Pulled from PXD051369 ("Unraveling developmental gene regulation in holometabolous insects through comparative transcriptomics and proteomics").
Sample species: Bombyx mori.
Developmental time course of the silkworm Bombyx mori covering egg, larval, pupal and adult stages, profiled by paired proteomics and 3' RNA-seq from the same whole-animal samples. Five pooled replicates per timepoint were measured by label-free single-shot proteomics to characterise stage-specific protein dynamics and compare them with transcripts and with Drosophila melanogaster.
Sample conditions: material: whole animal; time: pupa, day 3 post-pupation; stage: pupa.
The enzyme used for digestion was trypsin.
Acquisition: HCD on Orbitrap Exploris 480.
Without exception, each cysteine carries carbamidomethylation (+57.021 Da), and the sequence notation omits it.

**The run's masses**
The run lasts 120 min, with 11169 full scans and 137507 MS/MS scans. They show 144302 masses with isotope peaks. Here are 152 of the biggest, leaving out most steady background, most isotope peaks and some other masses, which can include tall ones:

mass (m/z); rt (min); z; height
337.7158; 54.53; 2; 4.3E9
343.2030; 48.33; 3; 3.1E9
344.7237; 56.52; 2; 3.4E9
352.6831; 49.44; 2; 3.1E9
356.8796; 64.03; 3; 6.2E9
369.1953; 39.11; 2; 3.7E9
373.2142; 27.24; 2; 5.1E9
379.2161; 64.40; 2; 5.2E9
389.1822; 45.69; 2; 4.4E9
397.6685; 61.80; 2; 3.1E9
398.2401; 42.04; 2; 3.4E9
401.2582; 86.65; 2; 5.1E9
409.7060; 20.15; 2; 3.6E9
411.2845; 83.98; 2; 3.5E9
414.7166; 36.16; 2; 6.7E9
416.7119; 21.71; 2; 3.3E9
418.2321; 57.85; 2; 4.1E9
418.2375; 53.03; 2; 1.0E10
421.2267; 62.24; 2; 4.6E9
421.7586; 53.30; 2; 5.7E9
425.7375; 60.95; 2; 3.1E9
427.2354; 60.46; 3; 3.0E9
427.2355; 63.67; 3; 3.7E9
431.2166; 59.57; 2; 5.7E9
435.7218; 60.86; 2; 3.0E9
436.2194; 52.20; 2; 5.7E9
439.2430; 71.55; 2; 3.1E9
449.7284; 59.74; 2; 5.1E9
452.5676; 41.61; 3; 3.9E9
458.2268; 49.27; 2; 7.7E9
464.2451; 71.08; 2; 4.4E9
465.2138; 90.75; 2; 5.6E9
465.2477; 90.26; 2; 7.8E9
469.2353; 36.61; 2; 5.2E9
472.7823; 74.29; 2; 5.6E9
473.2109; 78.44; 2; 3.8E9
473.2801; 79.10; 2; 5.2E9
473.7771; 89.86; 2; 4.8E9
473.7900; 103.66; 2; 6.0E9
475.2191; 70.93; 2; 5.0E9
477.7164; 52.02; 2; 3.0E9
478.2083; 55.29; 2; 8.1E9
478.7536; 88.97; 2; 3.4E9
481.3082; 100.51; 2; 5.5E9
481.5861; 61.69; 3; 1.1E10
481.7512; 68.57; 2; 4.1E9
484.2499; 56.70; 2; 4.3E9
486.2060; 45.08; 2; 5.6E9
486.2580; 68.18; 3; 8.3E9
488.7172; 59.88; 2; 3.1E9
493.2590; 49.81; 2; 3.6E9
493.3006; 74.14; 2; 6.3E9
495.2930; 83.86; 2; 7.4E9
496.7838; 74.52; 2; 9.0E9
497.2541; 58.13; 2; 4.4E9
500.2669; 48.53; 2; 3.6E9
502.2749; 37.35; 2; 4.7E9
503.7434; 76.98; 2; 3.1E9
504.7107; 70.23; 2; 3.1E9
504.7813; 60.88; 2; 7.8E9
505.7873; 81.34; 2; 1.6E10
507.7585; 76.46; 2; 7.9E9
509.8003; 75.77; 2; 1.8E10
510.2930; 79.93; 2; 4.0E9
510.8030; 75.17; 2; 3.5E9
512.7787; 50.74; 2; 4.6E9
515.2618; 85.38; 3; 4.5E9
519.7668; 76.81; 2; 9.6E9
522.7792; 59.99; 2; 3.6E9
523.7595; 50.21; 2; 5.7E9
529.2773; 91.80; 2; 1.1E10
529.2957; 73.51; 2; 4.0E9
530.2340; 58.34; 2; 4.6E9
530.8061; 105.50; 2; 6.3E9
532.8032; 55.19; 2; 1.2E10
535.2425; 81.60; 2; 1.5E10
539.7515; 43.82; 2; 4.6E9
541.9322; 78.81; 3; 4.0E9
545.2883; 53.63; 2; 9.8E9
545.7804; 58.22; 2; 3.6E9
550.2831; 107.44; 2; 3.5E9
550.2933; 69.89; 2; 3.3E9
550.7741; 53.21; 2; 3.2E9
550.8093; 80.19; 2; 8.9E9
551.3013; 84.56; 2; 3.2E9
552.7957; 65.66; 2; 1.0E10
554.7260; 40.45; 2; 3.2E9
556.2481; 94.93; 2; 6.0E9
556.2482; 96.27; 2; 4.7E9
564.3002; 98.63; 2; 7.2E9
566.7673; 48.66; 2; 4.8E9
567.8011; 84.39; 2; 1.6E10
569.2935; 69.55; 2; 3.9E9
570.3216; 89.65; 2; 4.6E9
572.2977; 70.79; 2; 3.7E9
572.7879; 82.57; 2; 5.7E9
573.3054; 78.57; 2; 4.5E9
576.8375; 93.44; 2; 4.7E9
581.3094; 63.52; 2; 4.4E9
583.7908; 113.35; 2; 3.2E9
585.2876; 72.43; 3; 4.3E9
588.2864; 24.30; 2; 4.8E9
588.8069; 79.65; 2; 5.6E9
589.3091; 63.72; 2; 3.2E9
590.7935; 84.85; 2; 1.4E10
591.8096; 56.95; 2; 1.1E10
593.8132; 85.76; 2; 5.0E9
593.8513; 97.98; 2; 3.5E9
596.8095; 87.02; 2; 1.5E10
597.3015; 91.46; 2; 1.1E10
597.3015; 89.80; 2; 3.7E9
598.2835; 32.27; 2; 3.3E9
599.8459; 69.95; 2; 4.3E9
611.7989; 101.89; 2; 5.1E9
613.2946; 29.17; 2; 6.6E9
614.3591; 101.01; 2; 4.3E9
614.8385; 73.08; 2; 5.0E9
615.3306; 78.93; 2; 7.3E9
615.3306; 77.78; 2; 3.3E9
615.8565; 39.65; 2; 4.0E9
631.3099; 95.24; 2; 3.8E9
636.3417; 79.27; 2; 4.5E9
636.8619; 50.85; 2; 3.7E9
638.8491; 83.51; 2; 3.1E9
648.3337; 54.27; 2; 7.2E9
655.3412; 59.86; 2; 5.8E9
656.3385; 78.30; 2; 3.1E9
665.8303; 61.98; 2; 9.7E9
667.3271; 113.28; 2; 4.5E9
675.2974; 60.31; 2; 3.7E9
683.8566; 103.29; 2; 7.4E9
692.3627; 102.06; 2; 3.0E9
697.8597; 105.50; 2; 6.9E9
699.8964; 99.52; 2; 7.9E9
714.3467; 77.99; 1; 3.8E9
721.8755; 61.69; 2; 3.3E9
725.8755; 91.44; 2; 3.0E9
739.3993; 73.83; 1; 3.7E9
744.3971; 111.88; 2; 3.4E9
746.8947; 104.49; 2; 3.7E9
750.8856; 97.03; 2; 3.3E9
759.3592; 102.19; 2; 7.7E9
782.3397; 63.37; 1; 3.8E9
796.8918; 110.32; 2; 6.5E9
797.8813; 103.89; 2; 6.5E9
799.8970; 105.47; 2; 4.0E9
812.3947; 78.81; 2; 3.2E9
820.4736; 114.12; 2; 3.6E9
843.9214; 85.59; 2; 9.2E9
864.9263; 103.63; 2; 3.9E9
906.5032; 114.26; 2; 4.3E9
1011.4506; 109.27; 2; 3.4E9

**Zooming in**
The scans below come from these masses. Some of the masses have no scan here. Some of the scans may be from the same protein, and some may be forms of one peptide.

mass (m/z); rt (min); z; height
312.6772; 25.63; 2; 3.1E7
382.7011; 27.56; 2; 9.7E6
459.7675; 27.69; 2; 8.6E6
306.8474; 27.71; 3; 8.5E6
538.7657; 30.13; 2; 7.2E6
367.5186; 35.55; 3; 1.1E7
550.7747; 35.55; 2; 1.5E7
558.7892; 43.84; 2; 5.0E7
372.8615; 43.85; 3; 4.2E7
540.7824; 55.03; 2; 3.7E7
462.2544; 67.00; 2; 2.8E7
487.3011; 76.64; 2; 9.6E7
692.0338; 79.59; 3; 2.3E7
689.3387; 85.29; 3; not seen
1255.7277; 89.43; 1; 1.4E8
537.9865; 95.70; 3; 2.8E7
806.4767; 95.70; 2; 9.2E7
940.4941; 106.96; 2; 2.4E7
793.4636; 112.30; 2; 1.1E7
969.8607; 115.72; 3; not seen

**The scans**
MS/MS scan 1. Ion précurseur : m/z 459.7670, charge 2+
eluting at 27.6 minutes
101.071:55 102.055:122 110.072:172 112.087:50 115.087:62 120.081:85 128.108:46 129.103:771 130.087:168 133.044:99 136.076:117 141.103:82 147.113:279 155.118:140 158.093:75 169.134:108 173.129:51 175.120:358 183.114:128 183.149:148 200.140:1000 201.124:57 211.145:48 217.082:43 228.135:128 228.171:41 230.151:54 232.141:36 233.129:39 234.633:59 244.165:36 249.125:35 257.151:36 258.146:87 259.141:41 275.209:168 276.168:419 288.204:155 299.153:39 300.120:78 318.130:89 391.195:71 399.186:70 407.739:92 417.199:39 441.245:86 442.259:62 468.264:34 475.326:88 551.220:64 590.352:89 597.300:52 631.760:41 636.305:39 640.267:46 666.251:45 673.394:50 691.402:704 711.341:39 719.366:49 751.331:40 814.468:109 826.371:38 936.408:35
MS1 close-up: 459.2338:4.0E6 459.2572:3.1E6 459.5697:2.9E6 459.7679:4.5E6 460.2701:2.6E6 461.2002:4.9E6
Assignment: NITDTVKK
Certainty: high, 95%
Source protein: 15-hydroxyprostaglandin dehydrogenase [NAD(+)] (A0A8R2R147)
Peak annotations:
101.071:55 [?] 102.055:122 [?] 110.072:172 [?] 112.087:50 [?] 115.087:62 [?] 120.081:85 [?] 128.108:46 [?] 129.103:771 [y1-18] 130.087:168 [y1-17] 133.044:99 [?] 136.076:117 [?] 141.103:82 [?] 147.113:279 [y1] 155.118:140 [?] 158.093:75 [?] 169.134:108 [?] 173.129:51 [?] 175.120:358 [?] 183.114:128 [?] 183.149:148 [?] 200.140:1000 [a2] 201.124:57 [?] 211.145:48 [?] 217.082:43 [?] 228.135:128 [b2] 228.171:41 [?] 230.151:54 [?] 232.141:36 [?] 233.129:39 [?] 234.633:59 [?] 244.165:36 [?] 249.125:35 [?] 257.151:36 [?] 258.146:87 [?] 259.141:41 [?] 275.209:168 [y2] 276.168:419 [?] 288.204:155 [?] 299.153:39 [?] 300.120:78 [int. TDT-18] 318.130:89 [int. TDT] 391.195:71 [?] 399.186:70 [?] 407.739:92 [?] 417.199:39 [int. TDTV] 441.245:86 [?] 442.259:62 [?] 468.264:34 [?] 475.326:88 [y4] 551.220:64 [?] 590.352:89 [y5] 597.300:52 [?] 631.760:41 [?] 636.305:39 [?] 640.267:46 [?] 666.251:45 [?] 673.394:50 [y6-18] 691.402:704 [y6] 711.341:39 [?] 719.366:49 [?] 751.331:40 [?] 814.468:109 [?] 826.371:38 [?] 936.408:35 [?]

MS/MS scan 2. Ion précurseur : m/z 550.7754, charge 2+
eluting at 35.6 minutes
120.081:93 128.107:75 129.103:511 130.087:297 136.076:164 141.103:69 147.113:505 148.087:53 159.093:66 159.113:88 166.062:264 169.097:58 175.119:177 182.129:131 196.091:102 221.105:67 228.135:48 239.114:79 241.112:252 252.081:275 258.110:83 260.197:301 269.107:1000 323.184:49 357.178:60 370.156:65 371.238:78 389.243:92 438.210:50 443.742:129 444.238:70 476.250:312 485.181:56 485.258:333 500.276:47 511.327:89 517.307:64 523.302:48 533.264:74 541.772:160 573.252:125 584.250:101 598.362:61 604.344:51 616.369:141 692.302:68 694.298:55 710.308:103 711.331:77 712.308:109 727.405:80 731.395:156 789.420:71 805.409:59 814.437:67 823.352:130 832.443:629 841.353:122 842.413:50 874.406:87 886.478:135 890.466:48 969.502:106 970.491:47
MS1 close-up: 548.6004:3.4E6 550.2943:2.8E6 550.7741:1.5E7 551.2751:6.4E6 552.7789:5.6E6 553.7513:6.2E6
Assignment: MHTDVQELK
Certainty: very high, 99%
Source protein: IST1 homolog (A0A8R1WKP6)
Peak annotations:
120.081:93 [?] 128.107:75 [?] 129.103:511 [y1-18] 130.087:297 [y1-17] 136.076:164 [?] 141.103:69 [?] 147.113:505 [y1] 148.087:53 [?] 159.093:66 [?] 159.113:88 [?] 166.062:264 [?] 169.097:58 [?] 175.119:177 [?] 182.129:131 [?] 196.091:102 [?] 221.105:67 [int. HT-18] 228.135:48 [int. VQ] 239.114:79 [int. HT] 241.112:252 [a2] 252.081:275 [?] 258.110:83 [int. QE] 260.197:301 [y2] 269.107:1000 [b2] 323.184:49 [?] 357.178:60 [int. VQE] 370.156:65 [b3] 371.238:78 [?] 389.243:92 [y3] 438.210:50 [?] 443.742:129 [?] 444.238:70 [?] 476.250:312 [y8-18^2+] 485.181:56 [b4] 485.258:333 [y8^2+] 500.276:47 [y4-17] 511.327:89 [?] 517.307:64 [?] 523.302:48 [?] 533.264:74 [?] 541.772:160 [precursor-18^2+] 573.252:125 [?] 584.250:101 [b5] 598.362:61 [y5-18] 604.344:51 [?] 616.369:141 [y5] 692.302:68 [?] 694.298:55 [b6-18] 710.308:103 [?] 711.331:77 [?] 712.308:109 [b6] 727.405:80 [?] 731.395:156 [y6] 789.420:71 [?] 805.409:59 [?] 814.437:67 [y7-18] 823.352:130 [?] 832.443:629 [y7] 841.353:122 [b7] 842.413:50 [?] 874.406:87 [?] 886.478:135 [?] 890.466:48 [?] 969.502:106 [y8] 970.491:47 [?]

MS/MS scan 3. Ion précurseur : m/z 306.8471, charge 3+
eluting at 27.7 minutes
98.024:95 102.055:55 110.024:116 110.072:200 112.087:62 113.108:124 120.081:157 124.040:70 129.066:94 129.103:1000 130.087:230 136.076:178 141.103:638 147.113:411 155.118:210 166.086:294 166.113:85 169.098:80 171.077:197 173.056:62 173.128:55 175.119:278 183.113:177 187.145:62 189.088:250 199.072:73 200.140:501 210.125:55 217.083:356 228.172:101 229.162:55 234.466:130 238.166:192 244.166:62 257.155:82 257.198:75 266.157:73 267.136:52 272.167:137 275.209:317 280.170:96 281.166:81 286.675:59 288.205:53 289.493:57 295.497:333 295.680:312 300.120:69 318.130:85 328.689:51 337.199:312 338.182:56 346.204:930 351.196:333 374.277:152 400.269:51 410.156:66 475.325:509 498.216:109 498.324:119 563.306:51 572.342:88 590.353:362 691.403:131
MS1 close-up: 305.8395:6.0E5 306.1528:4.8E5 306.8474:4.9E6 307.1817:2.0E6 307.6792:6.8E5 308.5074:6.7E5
The same neutral mass as scan 1, in a different charge state and at about the same time. The peaks in common include that scan's y1, y2, y4, y5 and y6.
Assignment: NITDTVKK
Certainty: very high, 99%
Source protein: 15-hydroxyprostaglandin dehydrogenase [NAD(+)] (A0A8R2R147)
Peak annotations:
98.024:95 [?] 102.055:55 [?] 110.024:116 [?] 110.072:200 [?] 112.087:62 [?] 113.108:124 [?] 120.081:157 [?] 124.040:70 [?] 129.066:94 [?] 129.103:1000 [y1-18] 130.087:230 [y1-17] 136.076:178 [?] 141.103:638 [?] 147.113:411 [y1] 155.118:210 [?] 166.086:294 [?] 166.113:85 [?] 169.098:80 [?] 171.077:197 [?] 173.056:62 [?] 173.128:55 [?] 175.119:278 [?] 183.113:177 [?] 187.145:62 [?] 189.088:250 [?] 199.072:73 [?] 200.140:501 [a2] 210.125:55 [b2-18] 217.083:356 [?] 228.172:101 [?] 229.162:55 [y4-18^2+] 234.466:130 [?] 238.166:192 [y4^2+] 244.166:62 [?] 257.155:82 [?] 257.198:75 [y2-18] 266.157:73 [?] 267.136:52 [?] 272.167:137 [?] 275.209:317 [y2] 280.170:96 [?] 281.166:81 [?] 286.675:59 [y5-18^2+] 288.205:53 [?] 289.493:57 [?] 295.497:333 [?] 295.680:312 [y5^2+] 300.120:69 [int. TDT-18] 318.130:85 [int. TDT] 328.689:51 [?] 337.199:312 [y6-18^2+] 338.182:56 [?] 346.204:930 [y6^2+] 351.196:333 [?] 374.277:152 [y3] 400.269:51 [?] 410.156:66 [?] 475.325:509 [y4] 498.216:109 [?] 498.324:119 [?] 563.306:51 [?] 572.342:88 [y5-18] 590.353:362 [y5] 691.403:131 [y6]

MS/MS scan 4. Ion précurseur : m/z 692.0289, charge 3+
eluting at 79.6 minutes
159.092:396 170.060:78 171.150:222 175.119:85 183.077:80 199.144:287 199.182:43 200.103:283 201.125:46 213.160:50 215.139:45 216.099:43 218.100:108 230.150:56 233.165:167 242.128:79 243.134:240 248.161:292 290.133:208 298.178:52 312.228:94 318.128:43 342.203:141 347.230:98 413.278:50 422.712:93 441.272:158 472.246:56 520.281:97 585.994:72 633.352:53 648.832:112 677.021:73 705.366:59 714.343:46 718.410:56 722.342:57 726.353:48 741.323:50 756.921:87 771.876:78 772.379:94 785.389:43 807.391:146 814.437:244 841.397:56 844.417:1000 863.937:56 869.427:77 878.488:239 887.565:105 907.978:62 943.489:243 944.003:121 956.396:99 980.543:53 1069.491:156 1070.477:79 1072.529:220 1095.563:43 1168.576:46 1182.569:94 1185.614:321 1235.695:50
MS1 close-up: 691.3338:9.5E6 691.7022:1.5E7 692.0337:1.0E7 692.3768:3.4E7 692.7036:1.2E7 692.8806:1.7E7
Assignment: not identified
Some peaks fit a peptide that may have been co-isolated: VVLEVPNEESLR/2 at m/z 692.38, with y1 175.119, b2 199.144, b3 312.228, b4 441.272, y7 844.417, y8 943.489, y9 1072.529, y10 1185.614

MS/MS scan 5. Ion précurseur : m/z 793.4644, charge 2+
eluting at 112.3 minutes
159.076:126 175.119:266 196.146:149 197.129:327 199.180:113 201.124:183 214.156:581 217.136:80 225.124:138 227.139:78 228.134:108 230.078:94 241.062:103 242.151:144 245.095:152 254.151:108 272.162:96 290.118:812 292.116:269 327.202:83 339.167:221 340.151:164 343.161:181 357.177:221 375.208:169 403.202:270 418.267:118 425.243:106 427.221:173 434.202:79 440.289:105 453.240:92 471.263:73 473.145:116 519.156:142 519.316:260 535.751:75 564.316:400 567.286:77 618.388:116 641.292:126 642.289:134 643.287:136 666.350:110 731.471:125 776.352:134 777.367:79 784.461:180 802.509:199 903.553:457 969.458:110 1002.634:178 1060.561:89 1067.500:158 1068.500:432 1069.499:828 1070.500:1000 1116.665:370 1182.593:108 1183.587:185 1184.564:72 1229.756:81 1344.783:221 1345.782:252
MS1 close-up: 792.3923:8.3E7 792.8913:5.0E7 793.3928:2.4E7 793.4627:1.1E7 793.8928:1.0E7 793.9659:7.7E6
Assignment: QIDINVTALVTGTLK
Certainty: very high, 99%
Source protein: 15-hydroxyprostaglandin dehydrogenase [NAD(+)] (A0A8R2R147)
Peak annotations:
159.076:126 [?] 175.119:266 [?] 196.146:149 [?] 197.129:327 [?] 199.180:113 [?] 201.124:183 [?] 214.156:581 [a2] 217.136:80 [?] 225.124:138 [b2-17] 227.139:78 [?] 228.134:108 [?] 230.078:94 [?] 241.062:103 [?] 242.151:144 [b2] 245.095:152 [?] 254.151:108 [int. VTA-18] 272.162:96 [int. VTA] 290.118:812 [?] 292.116:269 [?] 327.202:83 [int. INV] 339.167:221 [b3-18] 340.151:164 [b3-17] 343.161:181 [int. DIN] 357.177:221 [b3] 375.208:169 [?] 403.202:270 [?] 418.267:118 [y4] 425.243:106 [?] 427.221:173 [?] 434.202:79 [?] 440.289:105 [?] 453.240:92 [b4-17] 471.263:73 [?] 473.145:116 [?] 519.156:142 [?] 519.316:260 [y5] 535.751:75 [?] 564.316:400 [?] 567.286:77 [b5-17] 618.388:116 [y6] 641.292:126 [?] 642.289:134 [?] 643.287:136 [?] 666.350:110 [b6-17] 731.471:125 [y7] 776.352:134 [?] 777.367:79 [?] 784.461:180 [precursor-18^2+] 802.509:199 [y8] 903.553:457 [y9] 969.458:110 [?] 1002.634:178 [y10] 1060.561:89 [?] 1067.500:158 [?] 1068.500:432 [?] 1069.499:828 [?] 1070.500:1000 [?] 1116.665:370 [y11] 1182.593:108 [?] 1183.587:185 [?] 1184.564:72 [?] 1229.756:81 [y12] 1344.783:221 [y13] 1345.782:252 [y13 iso1]

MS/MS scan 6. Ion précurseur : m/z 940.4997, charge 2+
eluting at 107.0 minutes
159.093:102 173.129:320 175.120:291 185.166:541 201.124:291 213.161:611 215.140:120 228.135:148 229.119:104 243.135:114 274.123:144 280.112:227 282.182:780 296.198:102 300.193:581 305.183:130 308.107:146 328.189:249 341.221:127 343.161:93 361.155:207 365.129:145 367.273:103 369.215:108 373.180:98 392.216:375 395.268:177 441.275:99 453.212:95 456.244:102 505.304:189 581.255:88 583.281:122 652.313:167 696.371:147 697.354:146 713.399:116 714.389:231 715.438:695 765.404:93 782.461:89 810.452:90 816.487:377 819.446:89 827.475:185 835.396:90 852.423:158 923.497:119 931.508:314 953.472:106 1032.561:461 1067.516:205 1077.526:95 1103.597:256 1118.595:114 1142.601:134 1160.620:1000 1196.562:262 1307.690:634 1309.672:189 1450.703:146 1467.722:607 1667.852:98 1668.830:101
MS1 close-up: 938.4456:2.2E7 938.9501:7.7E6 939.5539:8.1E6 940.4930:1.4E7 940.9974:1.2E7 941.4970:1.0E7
Assignment: VLSICFGATDTPLLSGTK
Certainty: very high, 99%
Source protein: 15-hydroxyprostaglandin dehydrogenase [NAD(+)] (A0A8R2R147)
Peak annotations:
159.093:102 [?] 173.129:320 [int. LS-28] 175.120:291 [?] 185.166:541 [a2] 201.124:291 [int. LS] 213.161:611 [b2] 215.140:120 [?] 228.135:148 [?] 229.119:104 [?] 243.135:114 [?] 274.123:144 [int. IC] 280.112:227 [int. CF-28] 282.182:780 [b3-18] 296.198:102 [?] 300.193:581 [b3] 305.183:130 [y3] 308.107:146 [int. CF] 328.189:249 [?] 341.221:127 [?] 343.161:93 [?] 361.155:207 [int. SIC] 365.129:145 [int. CFG] 367.273:103 [?] 369.215:108 [?] 373.180:98 [?] 392.216:375 [y4] 395.268:177 [b4-18] 441.275:99 [?] 453.212:95 [?] 456.244:102 [?] 505.304:189 [y5] 581.255:88 [?] 583.281:122 [?] 652.313:167 [?] 696.371:147 [?] 697.354:146 [?] 713.399:116 [?] 714.389:231 [?] 715.438:695 [y7] 765.404:93 [?] 782.461:89 [?] 810.452:90 [?] 816.487:377 [y8] 819.446:89 [?] 827.475:185 [?] 835.396:90 [?] 852.423:158 [?] 923.497:119 [?] 931.508:314 [y9] 953.472:106 [?] 1032.561:461 [y10] 1067.516:205 [?] 1077.526:95 [?] 1103.597:256 [y11] 1118.595:114 [?] 1142.601:134 [y12-18] 1160.620:1000 [y12] 1196.562:262 [?] 1307.690:634 [y13] 1309.672:189 [?] 1450.703:146 [y14-17] 1467.722:607 [y14] 1667.852:98 [y16] 1668.830:101 [?]

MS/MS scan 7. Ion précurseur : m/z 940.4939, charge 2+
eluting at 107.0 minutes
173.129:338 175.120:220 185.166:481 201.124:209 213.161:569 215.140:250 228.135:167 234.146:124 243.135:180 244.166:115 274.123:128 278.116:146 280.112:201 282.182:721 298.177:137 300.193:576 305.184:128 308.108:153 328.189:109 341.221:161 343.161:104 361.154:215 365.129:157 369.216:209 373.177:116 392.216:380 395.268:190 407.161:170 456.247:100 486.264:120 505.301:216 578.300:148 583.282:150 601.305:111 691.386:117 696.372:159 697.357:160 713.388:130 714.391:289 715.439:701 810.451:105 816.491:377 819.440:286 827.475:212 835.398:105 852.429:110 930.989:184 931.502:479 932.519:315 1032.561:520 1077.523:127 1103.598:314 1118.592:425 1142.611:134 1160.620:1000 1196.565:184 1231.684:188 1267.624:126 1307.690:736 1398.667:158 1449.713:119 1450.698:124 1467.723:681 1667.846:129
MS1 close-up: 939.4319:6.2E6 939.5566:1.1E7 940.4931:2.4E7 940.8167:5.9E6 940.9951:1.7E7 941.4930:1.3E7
The same precursor as scan 6 and at about the same time. Recurring here: scan 6's y7, y8, y10, y11, y12, y13, y14 and y16.
Assignment: VLSICFGATDTPLLSGTK
Certainty: very high, 99%
Source protein: 15-hydroxyprostaglandin dehydrogenase [NAD(+)] (A0A8R2R147)
Peak annotations:
173.129:338 [int. LS-28] 175.120:220 [?] 185.166:481 [a2] 201.124:209 [int. LS] 213.161:569 [b2] 215.140:250 [?] 228.135:167 [?] 234.146:124 [?] 243.135:180 [?] 244.166:115 [?] 274.123:128 [int. IC] 278.116:146 [?] 280.112:201 [int. CF-28] 282.182:721 [b3-18] 298.177:137 [?] 300.193:576 [b3] 305.184:128 [y3] 308.108:153 [int. CF] 328.189:109 [?] 341.221:161 [?] 343.161:104 [?] 361.154:215 [int. SIC] 365.129:157 [int. CFG] 369.216:209 [?] 373.177:116 [?] 392.216:380 [y4] 395.268:190 [b4-18] 407.161:170 [?] 456.247:100 [?] 486.264:120 [?] 505.301:216 [y5] 578.300:148 [?] 583.282:150 [?] 601.305:111 [?] 691.386:117 [?] 696.372:159 [?] 697.357:160 [?] 713.388:130 [?] 714.391:289 [?] 715.439:701 [y7] 810.451:105 [?] 816.491:377 [y8] 819.440:286 [?] 827.475:212 [?] 835.398:105 [?] 852.429:110 [?] 930.989:184 [?] 931.502:479 [?] 932.519:315 [?] 1032.561:520 [y10] 1077.523:127 [?] 1103.598:314 [y11] 1118.592:425 [?] 1142.611:134 [y12-18] 1160.620:1000 [y12] 1196.565:184 [?] 1231.684:188 [?] 1267.624:126 [?] 1307.690:736 [y13] 1398.667:158 [?] 1449.713:119 [y14-18] 1450.698:124 [y14-17] 1467.723:681 [y14] 1667.846:129 [y16]
Probable co-eluting peptide: EIYNELGELGALGCTIK/2 at m/z 940.48, with b2 243.135, y5 578.300, y6 691.386, y8 819.440, y11 1118.592, y12 1231.684

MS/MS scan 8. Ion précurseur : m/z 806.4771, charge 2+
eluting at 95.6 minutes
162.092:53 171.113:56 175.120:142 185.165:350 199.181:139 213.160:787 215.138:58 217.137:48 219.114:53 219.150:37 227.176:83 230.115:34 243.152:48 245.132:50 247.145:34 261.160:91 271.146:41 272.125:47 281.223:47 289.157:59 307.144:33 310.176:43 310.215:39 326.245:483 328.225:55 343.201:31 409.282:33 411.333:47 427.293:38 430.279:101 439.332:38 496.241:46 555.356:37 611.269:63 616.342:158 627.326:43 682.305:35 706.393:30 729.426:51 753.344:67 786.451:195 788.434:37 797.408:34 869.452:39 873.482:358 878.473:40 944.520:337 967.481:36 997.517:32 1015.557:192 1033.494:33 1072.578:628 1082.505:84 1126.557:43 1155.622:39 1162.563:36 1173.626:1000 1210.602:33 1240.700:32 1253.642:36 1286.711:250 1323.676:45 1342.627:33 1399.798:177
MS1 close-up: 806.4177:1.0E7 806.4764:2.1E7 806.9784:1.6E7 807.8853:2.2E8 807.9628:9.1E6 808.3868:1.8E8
Assignment: IVLITGAASGIGEGVVR
Certainty: very high, 99%
Source protein: 15-hydroxyprostaglandin dehydrogenase [NAD(+)] (A0A8R2R147)
Peak annotations:
162.092:53 [?] 171.113:56 [int. GI] 175.120:142 [y1] 185.165:350 [a2] 199.181:139 [int. LI-28] 213.160:787 [b2] 215.138:58 [int. IT] 217.137:48 [?] 219.114:53 [?] 219.150:37 [?] 227.176:83 [int. LI] 230.115:34 [int. TGA] 243.152:48 [?] 245.132:50 [?] 247.145:34 [?] 261.160:91 [?] 271.146:41 [?] 272.125:47 [?] 281.223:47 [?] 289.157:59 [?] 307.144:33 [?] 310.176:43 [?] 310.215:39 [int. LIT-18] 326.245:483 [b3] 328.225:55 [int. LIT] 343.201:31 [int. ITGA] 409.282:33 [?] 411.333:47 [a4] 427.293:38 [int. VLIT] 430.279:101 [y4] 439.332:38 [b4] 496.241:46 [?] 555.356:37 [?] 611.269:63 [?] 616.342:158 [y6] 627.326:43 [?] 682.305:35 [?] 706.393:30 [?] 729.426:51 [y7] 753.344:67 [?] 786.451:195 [y8] 788.434:37 [?] 797.408:34 [?] 869.452:39 [?] 873.482:358 [y9] 878.473:40 [?] 944.520:337 [y10] 967.481:36 [?] 997.517:32 [?] 1015.557:192 [y11] 1033.494:33 [?] 1072.578:628 [y12] 1082.505:84 [?] 1126.557:43 [?] 1155.622:39 [y13-18] 1162.563:36 [?] 1173.626:1000 [y13] 1210.602:33 [?] 1240.700:32 [?] 1253.642:36 [?] 1286.711:250 [y14] 1323.676:45 [?] 1342.627:33 [?] 1399.798:177 [y15]

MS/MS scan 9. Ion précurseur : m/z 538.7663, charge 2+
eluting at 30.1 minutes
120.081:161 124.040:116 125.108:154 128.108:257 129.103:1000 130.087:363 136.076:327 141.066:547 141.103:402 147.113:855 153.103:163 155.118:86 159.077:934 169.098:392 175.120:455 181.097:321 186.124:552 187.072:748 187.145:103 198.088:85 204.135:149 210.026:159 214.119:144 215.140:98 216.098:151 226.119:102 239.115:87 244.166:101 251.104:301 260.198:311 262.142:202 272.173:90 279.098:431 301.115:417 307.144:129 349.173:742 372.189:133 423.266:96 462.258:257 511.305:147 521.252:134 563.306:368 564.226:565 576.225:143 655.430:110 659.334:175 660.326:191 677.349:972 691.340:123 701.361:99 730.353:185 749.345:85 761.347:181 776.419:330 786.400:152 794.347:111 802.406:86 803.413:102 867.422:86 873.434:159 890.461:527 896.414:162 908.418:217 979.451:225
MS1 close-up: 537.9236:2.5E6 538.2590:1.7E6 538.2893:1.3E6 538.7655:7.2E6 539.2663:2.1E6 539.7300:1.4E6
Assignment: GENVNTISDK
Certainty: very high, 99%
Source protein: IST1 homolog (A0A8R1WKP6)
Peak annotations:
120.081:161 [?] 124.040:116 [?] 125.108:154 [?] 128.108:257 [?] 129.103:1000 [y1-18] 130.087:363 [y1-17] 136.076:327 [?] 141.066:547 [?] 141.103:402 [?] 147.113:855 [y1] 153.103:163 [?] 155.118:86 [?] 159.077:934 [a2] 169.098:392 [?] 175.120:455 [?] 181.097:321 [?] 186.124:552 [int. NV-28] 187.072:748 [b2] 187.145:103 [int. TI-28] 198.088:85 [int. NT-18] 204.135:149 [?] 210.026:159 [?] 214.119:144 [int. NV] 215.140:98 [int. TI] 216.098:151 [int. NT] 226.119:102 [?] 239.115:87 [?] 244.166:101 [?] 251.104:301 [?] 260.198:311 [?] 262.142:202 [y2] 272.173:90 [?] 279.098:431 [?] 301.115:417 [b3] 307.144:129 [?] 349.173:742 [y3] 372.189:133 [?] 423.266:96 [?] 462.258:257 [y4] 511.305:147 [?] 521.252:134 [?] 563.306:368 [y5] 564.226:565 [?] 576.225:143 [?] 655.430:110 [?] 659.334:175 [y6-18] 660.326:191 [y6-17] 677.349:972 [y6] 691.340:123 [?] 701.361:99 [?] 730.353:185 [?] 749.345:85 [?] 761.347:181 [?] 776.419:330 [y7] 786.400:152 [?] 794.347:111 [?] 802.406:86 [?] 803.413:102 [?] 867.422:86 [?] 873.434:159 [y8-17] 890.461:527 [y8] 896.414:162 [?] 908.418:217 [?] 979.451:225 [?]

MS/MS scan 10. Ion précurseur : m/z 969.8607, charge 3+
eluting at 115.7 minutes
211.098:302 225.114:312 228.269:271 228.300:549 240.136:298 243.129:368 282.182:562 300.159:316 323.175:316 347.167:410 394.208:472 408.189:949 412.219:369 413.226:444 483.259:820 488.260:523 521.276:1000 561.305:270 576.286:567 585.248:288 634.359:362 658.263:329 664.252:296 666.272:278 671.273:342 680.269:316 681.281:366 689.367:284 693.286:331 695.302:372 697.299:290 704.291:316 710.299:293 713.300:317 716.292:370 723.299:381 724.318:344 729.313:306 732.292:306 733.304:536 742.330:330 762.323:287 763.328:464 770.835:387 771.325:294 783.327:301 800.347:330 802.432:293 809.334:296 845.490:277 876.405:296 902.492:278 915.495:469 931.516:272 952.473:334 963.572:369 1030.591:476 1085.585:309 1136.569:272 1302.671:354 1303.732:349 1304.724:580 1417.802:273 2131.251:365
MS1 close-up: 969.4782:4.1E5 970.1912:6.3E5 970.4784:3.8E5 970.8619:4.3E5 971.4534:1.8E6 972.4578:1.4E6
Assignment: no reliable match

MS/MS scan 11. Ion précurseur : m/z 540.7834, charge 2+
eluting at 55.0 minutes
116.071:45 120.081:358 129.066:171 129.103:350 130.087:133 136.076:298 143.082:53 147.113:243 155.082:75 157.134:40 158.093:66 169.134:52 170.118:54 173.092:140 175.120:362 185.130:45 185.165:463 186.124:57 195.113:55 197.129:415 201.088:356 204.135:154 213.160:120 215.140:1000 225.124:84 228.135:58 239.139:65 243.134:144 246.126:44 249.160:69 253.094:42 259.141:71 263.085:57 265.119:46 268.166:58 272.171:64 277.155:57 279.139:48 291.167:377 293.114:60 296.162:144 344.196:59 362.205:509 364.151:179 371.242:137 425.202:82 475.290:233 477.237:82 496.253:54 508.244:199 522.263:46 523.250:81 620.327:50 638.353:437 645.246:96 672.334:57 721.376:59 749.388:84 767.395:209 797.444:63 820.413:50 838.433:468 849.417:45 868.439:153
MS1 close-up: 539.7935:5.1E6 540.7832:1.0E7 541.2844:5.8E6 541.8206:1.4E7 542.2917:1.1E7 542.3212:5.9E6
Assignment: EIAEYIASGK
Certainty: very high, 99%
Source protein: IST1 homolog (A0A8R1WKP6)
Peak annotations:
116.071:45 [?] 120.081:358 [?] 129.066:171 [?] 129.103:350 [y1-18] 130.087:133 [y1-17] 136.076:298 [imm(Y)] 143.082:53 [?] 147.113:243 [y1] 155.082:75 [?] 157.134:40 [int. IA-28] 158.093:66 [?] 169.134:52 [?] 170.118:54 [?] 173.092:140 [int. AE-28] 175.120:362 [?] 185.130:45 [int. IA] 185.165:463 [?] 186.124:57 [y2-18] 195.113:55 [?] 197.129:415 [?] 201.088:356 [int. AE] 204.135:154 [y2] 213.160:120 [?] 215.140:1000 [a2] 225.124:84 [b2-18] 228.135:58 [?] 239.139:65 [?] 243.134:144 [b2] 246.126:44 [?] 249.160:69 [int. YI-28] 253.094:42 [?] 259.141:71 [?] 263.085:57 [?] 265.119:46 [int. EY-28] 268.166:58 [?] 272.171:64 [?] 277.155:57 [int. YI] 279.139:48 [?] 291.167:377 [y3] 293.114:60 [int. EY] 296.162:144 [b3-18] 344.196:59 [y4-18] 362.205:509 [y4] 364.151:179 [int. AEY] 371.242:137 [?] 425.202:82 [b4-18] 475.290:233 [y5] 477.237:82 [int. IAEY] 496.253:54 [?] 508.244:199 [?] 522.263:46 [?] 523.250:81 [?] 620.327:50 [?] 638.353:437 [y6] 645.246:96 [?] 672.334:57 [?] 721.376:59 [?] 749.388:84 [y7-18] 767.395:209 [y7] 797.444:63 [?] 820.413:50 [?] 838.433:468 [y8] 849.417:45 [?] 868.439:153 [?]

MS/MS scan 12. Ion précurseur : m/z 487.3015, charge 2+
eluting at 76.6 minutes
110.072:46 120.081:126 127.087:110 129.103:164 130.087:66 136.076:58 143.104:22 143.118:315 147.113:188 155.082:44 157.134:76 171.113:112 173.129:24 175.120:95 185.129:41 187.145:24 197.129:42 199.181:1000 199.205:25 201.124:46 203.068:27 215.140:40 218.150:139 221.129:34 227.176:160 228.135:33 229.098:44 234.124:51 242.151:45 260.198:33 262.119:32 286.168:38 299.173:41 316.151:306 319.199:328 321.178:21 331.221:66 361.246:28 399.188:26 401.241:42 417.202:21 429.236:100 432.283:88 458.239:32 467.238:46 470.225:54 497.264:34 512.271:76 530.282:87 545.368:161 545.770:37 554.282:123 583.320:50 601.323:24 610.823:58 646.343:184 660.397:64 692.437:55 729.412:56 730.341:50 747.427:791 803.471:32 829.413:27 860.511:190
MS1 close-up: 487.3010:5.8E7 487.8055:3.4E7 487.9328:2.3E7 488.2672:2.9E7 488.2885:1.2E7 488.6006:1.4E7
Assignment: IISDLLTAK
Certainty: very high, 99%
Source protein: IST1 homolog (A0A8R1WKP6)
Peak annotations:
110.072:46 [?] 120.081:126 [?] 127.087:110 [?] 129.103:164 [y1-18] 130.087:66 [y1-17] 136.076:58 [?] 143.104:22 [?] 143.118:315 [?] 147.113:188 [y1] 155.082:44 [?] 157.134:76 [?] 171.113:112 [?] 173.129:24 [?] 175.120:95 [?] 185.129:41 [?] 187.145:24 [int. LT-28] 197.129:42 [int. LT-18] 199.181:1000 [a2] 199.205:25 [?] 201.124:46 [y2-17] 203.068:27 [int. SD] 215.140:40 [int. LT] 218.150:139 [y2] 221.129:34 [?] 227.176:160 [b2] 228.135:33 [?] 229.098:44 [?] 234.124:51 [?] 242.151:45 [?] 260.198:33 [?] 262.119:32 [?] 286.168:38 [?] 299.173:41 [?] 316.151:306 [int. ISD] 319.199:328 [y3] 321.178:21 [?] 331.221:66 [?] 361.246:28 [?] 399.188:26 [?] 401.241:42 [a4] 417.202:21 [?] 429.236:100 [b4] 432.283:88 [y4] 458.239:32 [?] 467.238:46 [?] 470.225:54 [?] 497.264:34 [?] 512.271:76 [?] 530.282:87 [?] 545.368:161 [y5] 545.770:37 [?] 554.282:123 [?] 583.320:50 [?] 601.323:24 [?] 610.823:58 [?] 646.343:184 [?] 660.397:64 [y6] 692.437:55 [?] 729.412:56 [y7-18] 730.341:50 [?] 747.427:791 [y7] 803.471:32 [?] 829.413:27 [?] 860.511:190 [y8]

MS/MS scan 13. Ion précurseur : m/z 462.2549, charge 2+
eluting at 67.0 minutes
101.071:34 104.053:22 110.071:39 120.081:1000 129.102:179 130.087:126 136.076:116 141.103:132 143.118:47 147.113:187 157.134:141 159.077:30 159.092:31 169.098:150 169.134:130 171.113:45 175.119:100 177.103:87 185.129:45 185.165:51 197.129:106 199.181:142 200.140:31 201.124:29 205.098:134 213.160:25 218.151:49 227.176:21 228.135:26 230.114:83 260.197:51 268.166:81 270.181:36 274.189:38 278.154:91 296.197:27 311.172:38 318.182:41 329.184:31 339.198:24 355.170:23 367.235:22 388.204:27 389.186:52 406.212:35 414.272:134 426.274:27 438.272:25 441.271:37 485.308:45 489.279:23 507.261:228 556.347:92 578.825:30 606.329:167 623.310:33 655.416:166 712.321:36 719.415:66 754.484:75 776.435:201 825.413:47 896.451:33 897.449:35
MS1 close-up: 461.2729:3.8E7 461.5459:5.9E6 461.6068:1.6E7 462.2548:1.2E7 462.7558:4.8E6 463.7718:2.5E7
Assignment: FGLVTQMK
Certainty: very high, 99%
Source protein: IST1 homolog (A0A8R1WKP6)
Peak annotations:
101.071:34 [imm(Q)] 104.053:22 [imm(M)] 110.071:39 [?] 120.081:1000 [imm(F)] 129.102:179 [y1-18] 130.087:126 [y1-17] 136.076:116 [?] 141.103:132 [?] 143.118:47 [int. GL-28] 147.113:187 [y1] 157.134:141 [?] 159.077:30 [?] 159.092:31 [?] 169.098:150 [?] 169.134:130 [?] 171.113:45 [int. GL] 175.119:100 [?] 177.103:87 [a2] 185.129:45 [?] 185.165:51 [int. LV-28] 197.129:106 [?] 199.181:142 [?] 200.140:31 [?] 201.124:29 [int. VT] 205.098:134 [b2] 213.160:25 [int. LV] 218.151:49 [?] 227.176:21 [?] 228.135:26 [?] 230.114:83 [int. TQ] 260.197:51 [?] 268.166:81 [?] 270.181:36 [int. GLV] 274.189:38 [?] 278.154:91 [y2] 296.197:27 [?] 311.172:38 [int. VTQ-18] 318.182:41 [b3] 329.184:31 [int. VTQ] 339.198:24 [?] 355.170:23 [?] 367.235:22 [?] 388.204:27 [y3-18] 389.186:52 [y3-17] 406.212:35 [y3] 414.272:134 [?] 426.274:27 [?] 438.272:25 [?] 441.271:37 [?] 485.308:45 [?] 489.279:23 [?] 507.261:228 [y4] 556.347:92 [?] 578.825:30 [?] 606.329:167 [y5] 623.310:33 [?] 655.416:166 [?] 712.321:36 [?] 719.415:66 [y6] 754.484:75 [?] 776.435:201 [y7] 825.413:47 [?] 896.451:33 [?] 897.449:35 [?]

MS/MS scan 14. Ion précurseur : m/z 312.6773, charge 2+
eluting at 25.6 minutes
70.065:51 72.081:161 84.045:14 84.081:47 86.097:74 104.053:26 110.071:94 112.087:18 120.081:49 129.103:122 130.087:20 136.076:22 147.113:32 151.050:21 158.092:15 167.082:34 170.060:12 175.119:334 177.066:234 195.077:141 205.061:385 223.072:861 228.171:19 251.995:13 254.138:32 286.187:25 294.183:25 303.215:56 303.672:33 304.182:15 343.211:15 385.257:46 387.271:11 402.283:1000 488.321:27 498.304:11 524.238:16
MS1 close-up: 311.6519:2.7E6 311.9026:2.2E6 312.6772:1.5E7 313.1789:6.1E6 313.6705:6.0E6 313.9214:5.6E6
Assignment: no peptide assigned

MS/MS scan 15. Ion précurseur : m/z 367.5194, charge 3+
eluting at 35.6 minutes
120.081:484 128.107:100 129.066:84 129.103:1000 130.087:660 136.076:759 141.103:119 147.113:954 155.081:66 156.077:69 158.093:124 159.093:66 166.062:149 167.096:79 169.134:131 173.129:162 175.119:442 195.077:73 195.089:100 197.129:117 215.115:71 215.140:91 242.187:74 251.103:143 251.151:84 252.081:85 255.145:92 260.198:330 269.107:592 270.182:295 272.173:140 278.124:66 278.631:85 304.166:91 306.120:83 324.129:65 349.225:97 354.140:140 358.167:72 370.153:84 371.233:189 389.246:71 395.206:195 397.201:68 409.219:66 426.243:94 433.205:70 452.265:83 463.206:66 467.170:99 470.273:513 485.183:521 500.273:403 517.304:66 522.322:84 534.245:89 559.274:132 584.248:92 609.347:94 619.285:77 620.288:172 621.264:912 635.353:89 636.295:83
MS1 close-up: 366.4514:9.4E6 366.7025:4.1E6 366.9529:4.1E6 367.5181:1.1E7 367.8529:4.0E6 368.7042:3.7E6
Same neutral mass as scan 2, at another charge and at about the same time. Recurring here: scan 2's b2, b3, b4, b5, y1, y2 and y3.
Assignment: MHTDVQELK
Certainty: very high, 99%
Source protein: IST1 homolog (A0A8R1WKP6)
Peak annotations:
120.081:484 [?] 128.107:100 [?] 129.066:84 [?] 129.103:1000 [y1-18] 130.087:660 [y1-17] 136.076:759 [?] 141.103:119 [?] 147.113:954 [y1] 155.081:66 [?] 156.077:69 [?] 158.093:124 [?] 159.093:66 [?] 166.062:149 [?] 167.096:79 [?] 169.134:131 [?] 173.129:162 [?] 175.119:442 [?] 195.077:73 [?] 195.089:100 [?] 197.129:117 [?] 215.115:71 [?] 215.140:91 [?] 242.187:74 [y2-18] 251.103:143 [?] 251.151:84 [?] 252.081:85 [?] 255.145:92 [?] 260.198:330 [y2] 269.107:592 [b2] 270.182:295 [?] 272.173:140 [?] 278.124:66 [?] 278.631:85 [?] 304.166:91 [?] 306.120:83 [?] 324.129:65 [?] 349.225:97 [?] 354.140:140 [int. HTD] 358.167:72 [?] 370.153:84 [b3] 371.233:189 [y3-18] 389.246:71 [y3] 395.206:195 [?] 397.201:68 [?] 409.219:66 [?] 426.243:94 [?] 433.205:70 [?] 452.265:83 [?] 463.206:66 [?] 467.170:99 [b4-18] 470.273:513 [?] 485.183:521 [b4] 500.273:403 [y4-17] 517.304:66 [y4] 522.322:84 [?] 534.245:89 [?] 559.274:132 [?] 584.248:92 [b5] 609.347:94 [?] 619.285:77 [?] 620.288:172 [?] 621.264:912 [?] 635.353:89 [?] 636.295:83 [?]

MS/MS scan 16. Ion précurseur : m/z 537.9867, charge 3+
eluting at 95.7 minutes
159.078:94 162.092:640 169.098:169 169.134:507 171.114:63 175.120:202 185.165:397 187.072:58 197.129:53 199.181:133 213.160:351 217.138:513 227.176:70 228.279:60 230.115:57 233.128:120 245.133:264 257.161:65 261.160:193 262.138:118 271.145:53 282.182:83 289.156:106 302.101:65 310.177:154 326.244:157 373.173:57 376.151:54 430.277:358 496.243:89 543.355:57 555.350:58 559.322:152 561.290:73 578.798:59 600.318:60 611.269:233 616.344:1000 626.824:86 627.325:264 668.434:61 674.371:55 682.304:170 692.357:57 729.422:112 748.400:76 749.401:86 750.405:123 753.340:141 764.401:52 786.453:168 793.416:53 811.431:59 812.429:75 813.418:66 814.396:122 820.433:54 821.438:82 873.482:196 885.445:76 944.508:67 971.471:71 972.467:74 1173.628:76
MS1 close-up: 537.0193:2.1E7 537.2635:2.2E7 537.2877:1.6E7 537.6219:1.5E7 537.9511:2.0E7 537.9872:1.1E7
The same neutral mass as scan 8, at another charge and at about the same time. The peaks in common include that scan's y1, y4, y6, y7, y8, y9, y10 and y13.
Assignment: IVLITGAASGIGEGVVR
Certainty: very high, 99%
Source protein: 15-hydroxyprostaglandin dehydrogenase [NAD(+)] (A0A8R2R147)
Peak annotations:
159.078:94 [?] 162.092:640 [?] 169.098:169 [?] 169.134:507 [?] 171.114:63 [?] 175.120:202 [y1] 185.165:397 [a2] 187.072:58 [?] 197.129:53 [?] 199.181:133 [?] 213.160:351 [b2] 217.138:513 [?] 227.176:70 [?] 228.279:60 [?] 230.115:57 [int. TGA] 233.128:120 [?] 245.133:264 [?] 257.161:65 [y2-17] 261.160:193 [?] 262.138:118 [?] 271.145:53 [?] 282.182:83 [?] 289.156:106 [?] 302.101:65 [?] 310.177:154 [?] 326.244:157 [b3] 373.173:57 [?] 376.151:54 [?] 430.277:358 [y4] 496.243:89 [?] 543.355:57 [?] 555.350:58 [?] 559.322:152 [y5] 561.290:73 [?] 578.798:59 [y13-17^2+] 600.318:60 [?] 611.269:233 [?] 616.344:1000 [y6] 626.824:86 [?] 627.325:264 [?] 668.434:61 [b7] 674.371:55 [?] 682.304:170 [?] 692.357:57 [?] 729.422:112 [y7] 748.400:76 [?] 749.401:86 [?] 750.405:123 [?] 753.340:141 [?] 764.401:52 [?] 786.453:168 [y8] 793.416:53 [?] 811.431:59 [?] 812.429:75 [?] 813.418:66 [?] 814.396:122 [?] 820.433:54 [?] 821.438:82 [?] 873.482:196 [y9] 885.445:76 [?] 944.508:67 [y10] 971.471:71 [?] 972.467:74 [?] 1173.628:76 [y13]
Probable co-eluting peptide: LMLPALCHLAVEDK/3 at m/z 537.29, with b2 245.133, y2 262.138, y5 561.290, y6 674.371, y7 811.431, y8 971.471

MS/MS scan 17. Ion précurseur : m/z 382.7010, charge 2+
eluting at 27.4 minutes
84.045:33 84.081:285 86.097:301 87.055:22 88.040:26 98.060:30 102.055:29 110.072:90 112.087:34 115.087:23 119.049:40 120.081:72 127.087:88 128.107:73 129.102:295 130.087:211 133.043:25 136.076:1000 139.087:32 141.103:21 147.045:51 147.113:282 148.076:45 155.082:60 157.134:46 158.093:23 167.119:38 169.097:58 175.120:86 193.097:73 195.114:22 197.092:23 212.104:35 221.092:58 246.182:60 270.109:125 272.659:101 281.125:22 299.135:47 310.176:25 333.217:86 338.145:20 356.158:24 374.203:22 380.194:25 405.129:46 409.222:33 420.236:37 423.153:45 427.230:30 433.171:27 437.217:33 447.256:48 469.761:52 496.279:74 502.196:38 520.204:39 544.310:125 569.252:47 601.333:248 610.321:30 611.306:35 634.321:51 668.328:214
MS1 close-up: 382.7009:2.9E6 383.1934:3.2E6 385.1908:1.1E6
Assignment: YGPNSVK
Certainty: very high, 99%
Source protein: 15-hydroxyprostaglandin dehydrogenase [NAD(+)] (A0A8R2R147)
Peak annotations:
84.045:33 [?] 84.081:285 [imm(K-17)] 86.097:301 [?] 87.055:22 [imm(N)] 88.040:26 [?] 98.060:30 [?] 102.055:29 [?] 110.072:90 [?] 112.087:34 [?] 115.087:23 [?] 119.049:40 [?] 120.081:72 [?] 127.087:88 [int. GP-28] 128.107:73 [?] 129.102:295 [y1-18] 130.087:211 [y1-17] 133.043:25 [?] 136.076:1000 [imm(Y)] 139.087:32 [?] 141.103:21 [?] 147.045:51 [?] 147.113:282 [y1] 148.076:45 [?] 155.082:60 [int. GP] 157.134:46 [?] 158.093:23 [?] 167.119:38 [?] 169.097:58 [?] 175.120:86 [?] 193.097:73 [a2] 195.114:22 [?] 197.092:23 [?] 212.104:35 [int. PN] 221.092:58 [b2] 246.182:60 [y2] 270.109:125 [?] 272.659:101 [y5^2+] 281.125:22 [int. PNS-18] 299.135:47 [int. PNS] 310.176:25 [?] 333.217:86 [y3] 338.145:20 [?] 356.158:24 [int. GPNS] 374.203:22 [?] 380.194:25 [?] 405.129:46 [?] 409.222:33 [?] 420.236:37 [?] 423.153:45 [?] 427.230:30 [?] 433.171:27 [?] 437.217:33 [?] 447.256:48 [y4] 469.761:52 [?] 496.279:74 [?] 502.196:38 [b5-17] 520.204:39 [?] 544.310:125 [y5] 569.252:47 [?] 601.333:248 [y6] 610.321:30 [?] 611.306:35 [?] 634.321:51 [?] 668.328:214 [?]

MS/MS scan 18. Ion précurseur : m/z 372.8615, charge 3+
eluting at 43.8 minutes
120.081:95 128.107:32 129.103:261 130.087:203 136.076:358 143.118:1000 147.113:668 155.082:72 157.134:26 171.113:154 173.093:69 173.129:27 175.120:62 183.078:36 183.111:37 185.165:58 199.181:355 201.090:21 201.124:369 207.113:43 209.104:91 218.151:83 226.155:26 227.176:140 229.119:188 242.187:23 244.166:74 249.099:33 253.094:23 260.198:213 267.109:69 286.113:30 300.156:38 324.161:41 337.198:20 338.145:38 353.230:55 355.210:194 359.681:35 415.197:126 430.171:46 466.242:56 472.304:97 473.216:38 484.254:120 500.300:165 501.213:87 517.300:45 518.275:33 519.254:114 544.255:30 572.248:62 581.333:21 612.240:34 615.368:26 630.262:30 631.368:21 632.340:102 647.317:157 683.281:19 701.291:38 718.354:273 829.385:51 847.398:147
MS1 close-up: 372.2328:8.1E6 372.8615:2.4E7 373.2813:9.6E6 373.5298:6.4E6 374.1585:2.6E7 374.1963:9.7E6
Assignment: GLVEAYEHAK
Certainty: very high, 99%
Source protein: 15-hydroxyprostaglandin dehydrogenase [NAD(+)] (A0A8R2R147)
Peak annotations:
120.081:95 [?] 128.107:32 [?] 129.103:261 [y1-18] 130.087:203 [y1-17] 136.076:358 [imm(Y)] 143.118:1000 [a2] 147.113:668 [y1] 155.082:72 [?] 157.134:26 [?] 171.113:154 [b2] 173.093:69 [?] 173.129:27 [?] 175.120:62 [?] 183.078:36 [?] 183.111:37 [?] 185.165:58 [?] 199.181:355 [?] 201.090:21 [?] 201.124:369 [y2-17] 207.113:43 [?] 209.104:91 [int. HA] 218.151:83 [y2] 226.155:26 [?] 227.176:140 [?] 229.119:188 [int. VE] 242.187:23 [a3] 244.166:74 [?] 249.099:33 [int. EH-18] 253.094:23 [?] 260.198:213 [?] 267.109:69 [int. EH] 286.113:30 [?] 300.156:38 [int. VEA] 324.161:41 [y5^2+] 337.198:20 [y3-18] 338.145:38 [int. EHA] 353.230:55 [?] 355.210:194 [y3] 359.681:35 [y6^2+] 415.197:126 [y7-18^2+] 430.171:46 [int. YEH] 466.242:56 [y4-18] 472.304:97 [?] 473.216:38 [?] 484.254:120 [y4] 500.300:165 [?] 501.213:87 [int. AYEH] 517.300:45 [?] 518.275:33 [?] 519.254:114 [?] 544.255:30 [?] 572.248:62 [?] 581.333:21 [?] 612.240:34 [?] 615.368:26 [?] 630.262:30 [?] 631.368:21 [?] 632.340:102 [?] 647.317:157 [y5] 683.281:19 [?] 701.291:38 [?] 718.354:273 [y6] 829.385:51 [y7-18] 847.398:147 [y7]

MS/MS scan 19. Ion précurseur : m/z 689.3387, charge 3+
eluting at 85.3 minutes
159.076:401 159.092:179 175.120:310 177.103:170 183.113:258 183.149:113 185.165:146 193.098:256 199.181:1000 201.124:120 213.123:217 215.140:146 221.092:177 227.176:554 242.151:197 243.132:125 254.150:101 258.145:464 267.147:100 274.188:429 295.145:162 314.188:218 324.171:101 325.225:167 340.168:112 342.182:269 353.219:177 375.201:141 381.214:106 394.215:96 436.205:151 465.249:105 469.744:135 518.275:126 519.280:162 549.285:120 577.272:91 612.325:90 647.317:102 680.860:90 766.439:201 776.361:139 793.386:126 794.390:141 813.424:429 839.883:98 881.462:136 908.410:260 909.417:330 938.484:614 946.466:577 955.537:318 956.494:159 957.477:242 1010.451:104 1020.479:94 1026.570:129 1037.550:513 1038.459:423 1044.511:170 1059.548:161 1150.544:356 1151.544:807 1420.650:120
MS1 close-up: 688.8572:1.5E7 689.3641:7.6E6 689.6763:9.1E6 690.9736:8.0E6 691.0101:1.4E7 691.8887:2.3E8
Assignment: SAVLQFSNCIGLEEHYAK
Certainty: very high, 99%
Source protein: 15-hydroxyprostaglandin dehydrogenase [NAD(+)] (A0A8R2R147)
Peak annotations:
159.076:401 [b2] 159.092:179 [?] 175.120:310 [?] 177.103:170 [?] 183.113:258 [?] 183.149:113 [?] 185.165:146 [?] 193.098:256 [?] 199.181:1000 [?] 201.124:120 [y2-17] 213.123:217 [?] 215.140:146 [?] 221.092:177 [?] 227.176:554 [?] 242.151:197 [?] 243.132:125 [?] 254.150:101 [?] 258.145:464 [b3] 267.147:100 [?] 274.188:429 [?] 295.145:162 [?] 314.188:218 [?] 324.171:101 [?] 325.225:167 [?] 340.168:112 [?] 342.182:269 [?] 353.219:177 [b4-18] 375.201:141 [?] 381.214:106 [y3] 394.215:96 [?] 436.205:151 [?] 465.249:105 [?] 469.744:135 [?] 518.275:126 [y4] 519.280:162 [?] 549.285:120 [?] 577.272:91 [?] 612.325:90 [?] 647.317:102 [y5] 680.860:90 [?] 766.439:201 [?] 776.361:139 [y6] 793.386:126 [?] 794.390:141 [?] 813.424:429 [?] 839.883:98 [y14-17^2+] 881.462:136 [?] 908.410:260 [?] 909.417:330 [?] 938.484:614 [?] 946.466:577 [y8] 955.537:318 [?] 956.494:159 [?] 957.477:242 [?] 1010.451:104 [?] 1020.479:94 [?] 1026.570:129 [?] 1037.550:513 [?] 1038.459:423 [?] 1044.511:170 [?] 1059.548:161 [y9] 1150.544:356 [?] 1151.544:807 [?] 1420.650:120 [y12]

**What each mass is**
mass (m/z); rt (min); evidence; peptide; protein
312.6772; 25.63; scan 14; not assigned; -
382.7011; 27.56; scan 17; YGPNSVK; 15-hydroxyprostaglandin dehydrogenase [NAD(+)] (A0A8R2R147)
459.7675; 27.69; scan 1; NITDTVKK; 15-hydroxyprostaglandin dehydrogenase [NAD(+)] (A0A8R2R147)
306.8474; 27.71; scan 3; NITDTVKK; 15-hydroxyprostaglandin dehydrogenase [NAD(+)] (A0A8R2R147)
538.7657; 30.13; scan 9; GENVNTISDK; IST1 homolog (A0A8R1WKP6)
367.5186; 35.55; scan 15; MHTDVQELK; IST1 homolog (A0A8R1WKP6)
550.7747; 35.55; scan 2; MHTDVQELK; IST1 homolog (A0A8R1WKP6)
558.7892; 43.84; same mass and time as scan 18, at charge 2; GLVEAYEHAK; 15-hydroxyprostaglandin dehydrogenase [NAD(+)] (A0A8R2R147)
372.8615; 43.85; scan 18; GLVEAYEHAK; 15-hydroxyprostaglandin dehydrogenase [NAD(+)] (A0A8R2R147)
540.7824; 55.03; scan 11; EIAEYIASGK; IST1 homolog (A0A8R1WKP6)
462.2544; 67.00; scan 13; FGLVTQMK; IST1 homolog (A0A8R1WKP6)
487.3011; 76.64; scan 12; IISDLLTAK; IST1 homolog (A0A8R1WKP6)
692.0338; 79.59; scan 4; not assigned; -
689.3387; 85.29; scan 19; SAVLQFSNCIGLEEHYAK; 15-hydroxyprostaglandin dehydrogenase [NAD(+)] (A0A8R2R147)
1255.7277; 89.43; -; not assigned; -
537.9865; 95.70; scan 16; IVLITGAASGIGEGVVR; 15-hydroxyprostaglandin dehydrogenase [NAD(+)] (A0A8R2R147)
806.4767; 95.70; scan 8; IVLITGAASGIGEGVVR; 15-hydroxyprostaglandin dehydrogenase [NAD(+)] (A0A8R2R147)
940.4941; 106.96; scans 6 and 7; VLSICFGATDTPLLSGTK; 15-hydroxyprostaglandin dehydrogenase [NAD(+)] (A0A8R2R147)
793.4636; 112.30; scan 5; QIDINVTALVTGTLK; 15-hydroxyprostaglandin dehydrogenase [NAD(+)] (A0A8R2R147)
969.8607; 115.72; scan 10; not assigned; -

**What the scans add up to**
- Scans 1, 3, 5, 6, 7, 8, 16, 17, 18 and 19: 7 peptides of 15-hydroxyprostaglandin dehydrogenase [NAD(+)] (A0A8R2R147). These scans cover residues 8-24, 55-61, 107-121, 160-177, 182-199, 230-239 and 254-261 of its 596 residues.
- Scans 2, 9, 11, 12, 13 and 15: 5 peptides of IST1 homolog (A0A8R1WKP6). These scans cover residues 39-48, 83-90, 110-127 and 138-147 of its 369 residues.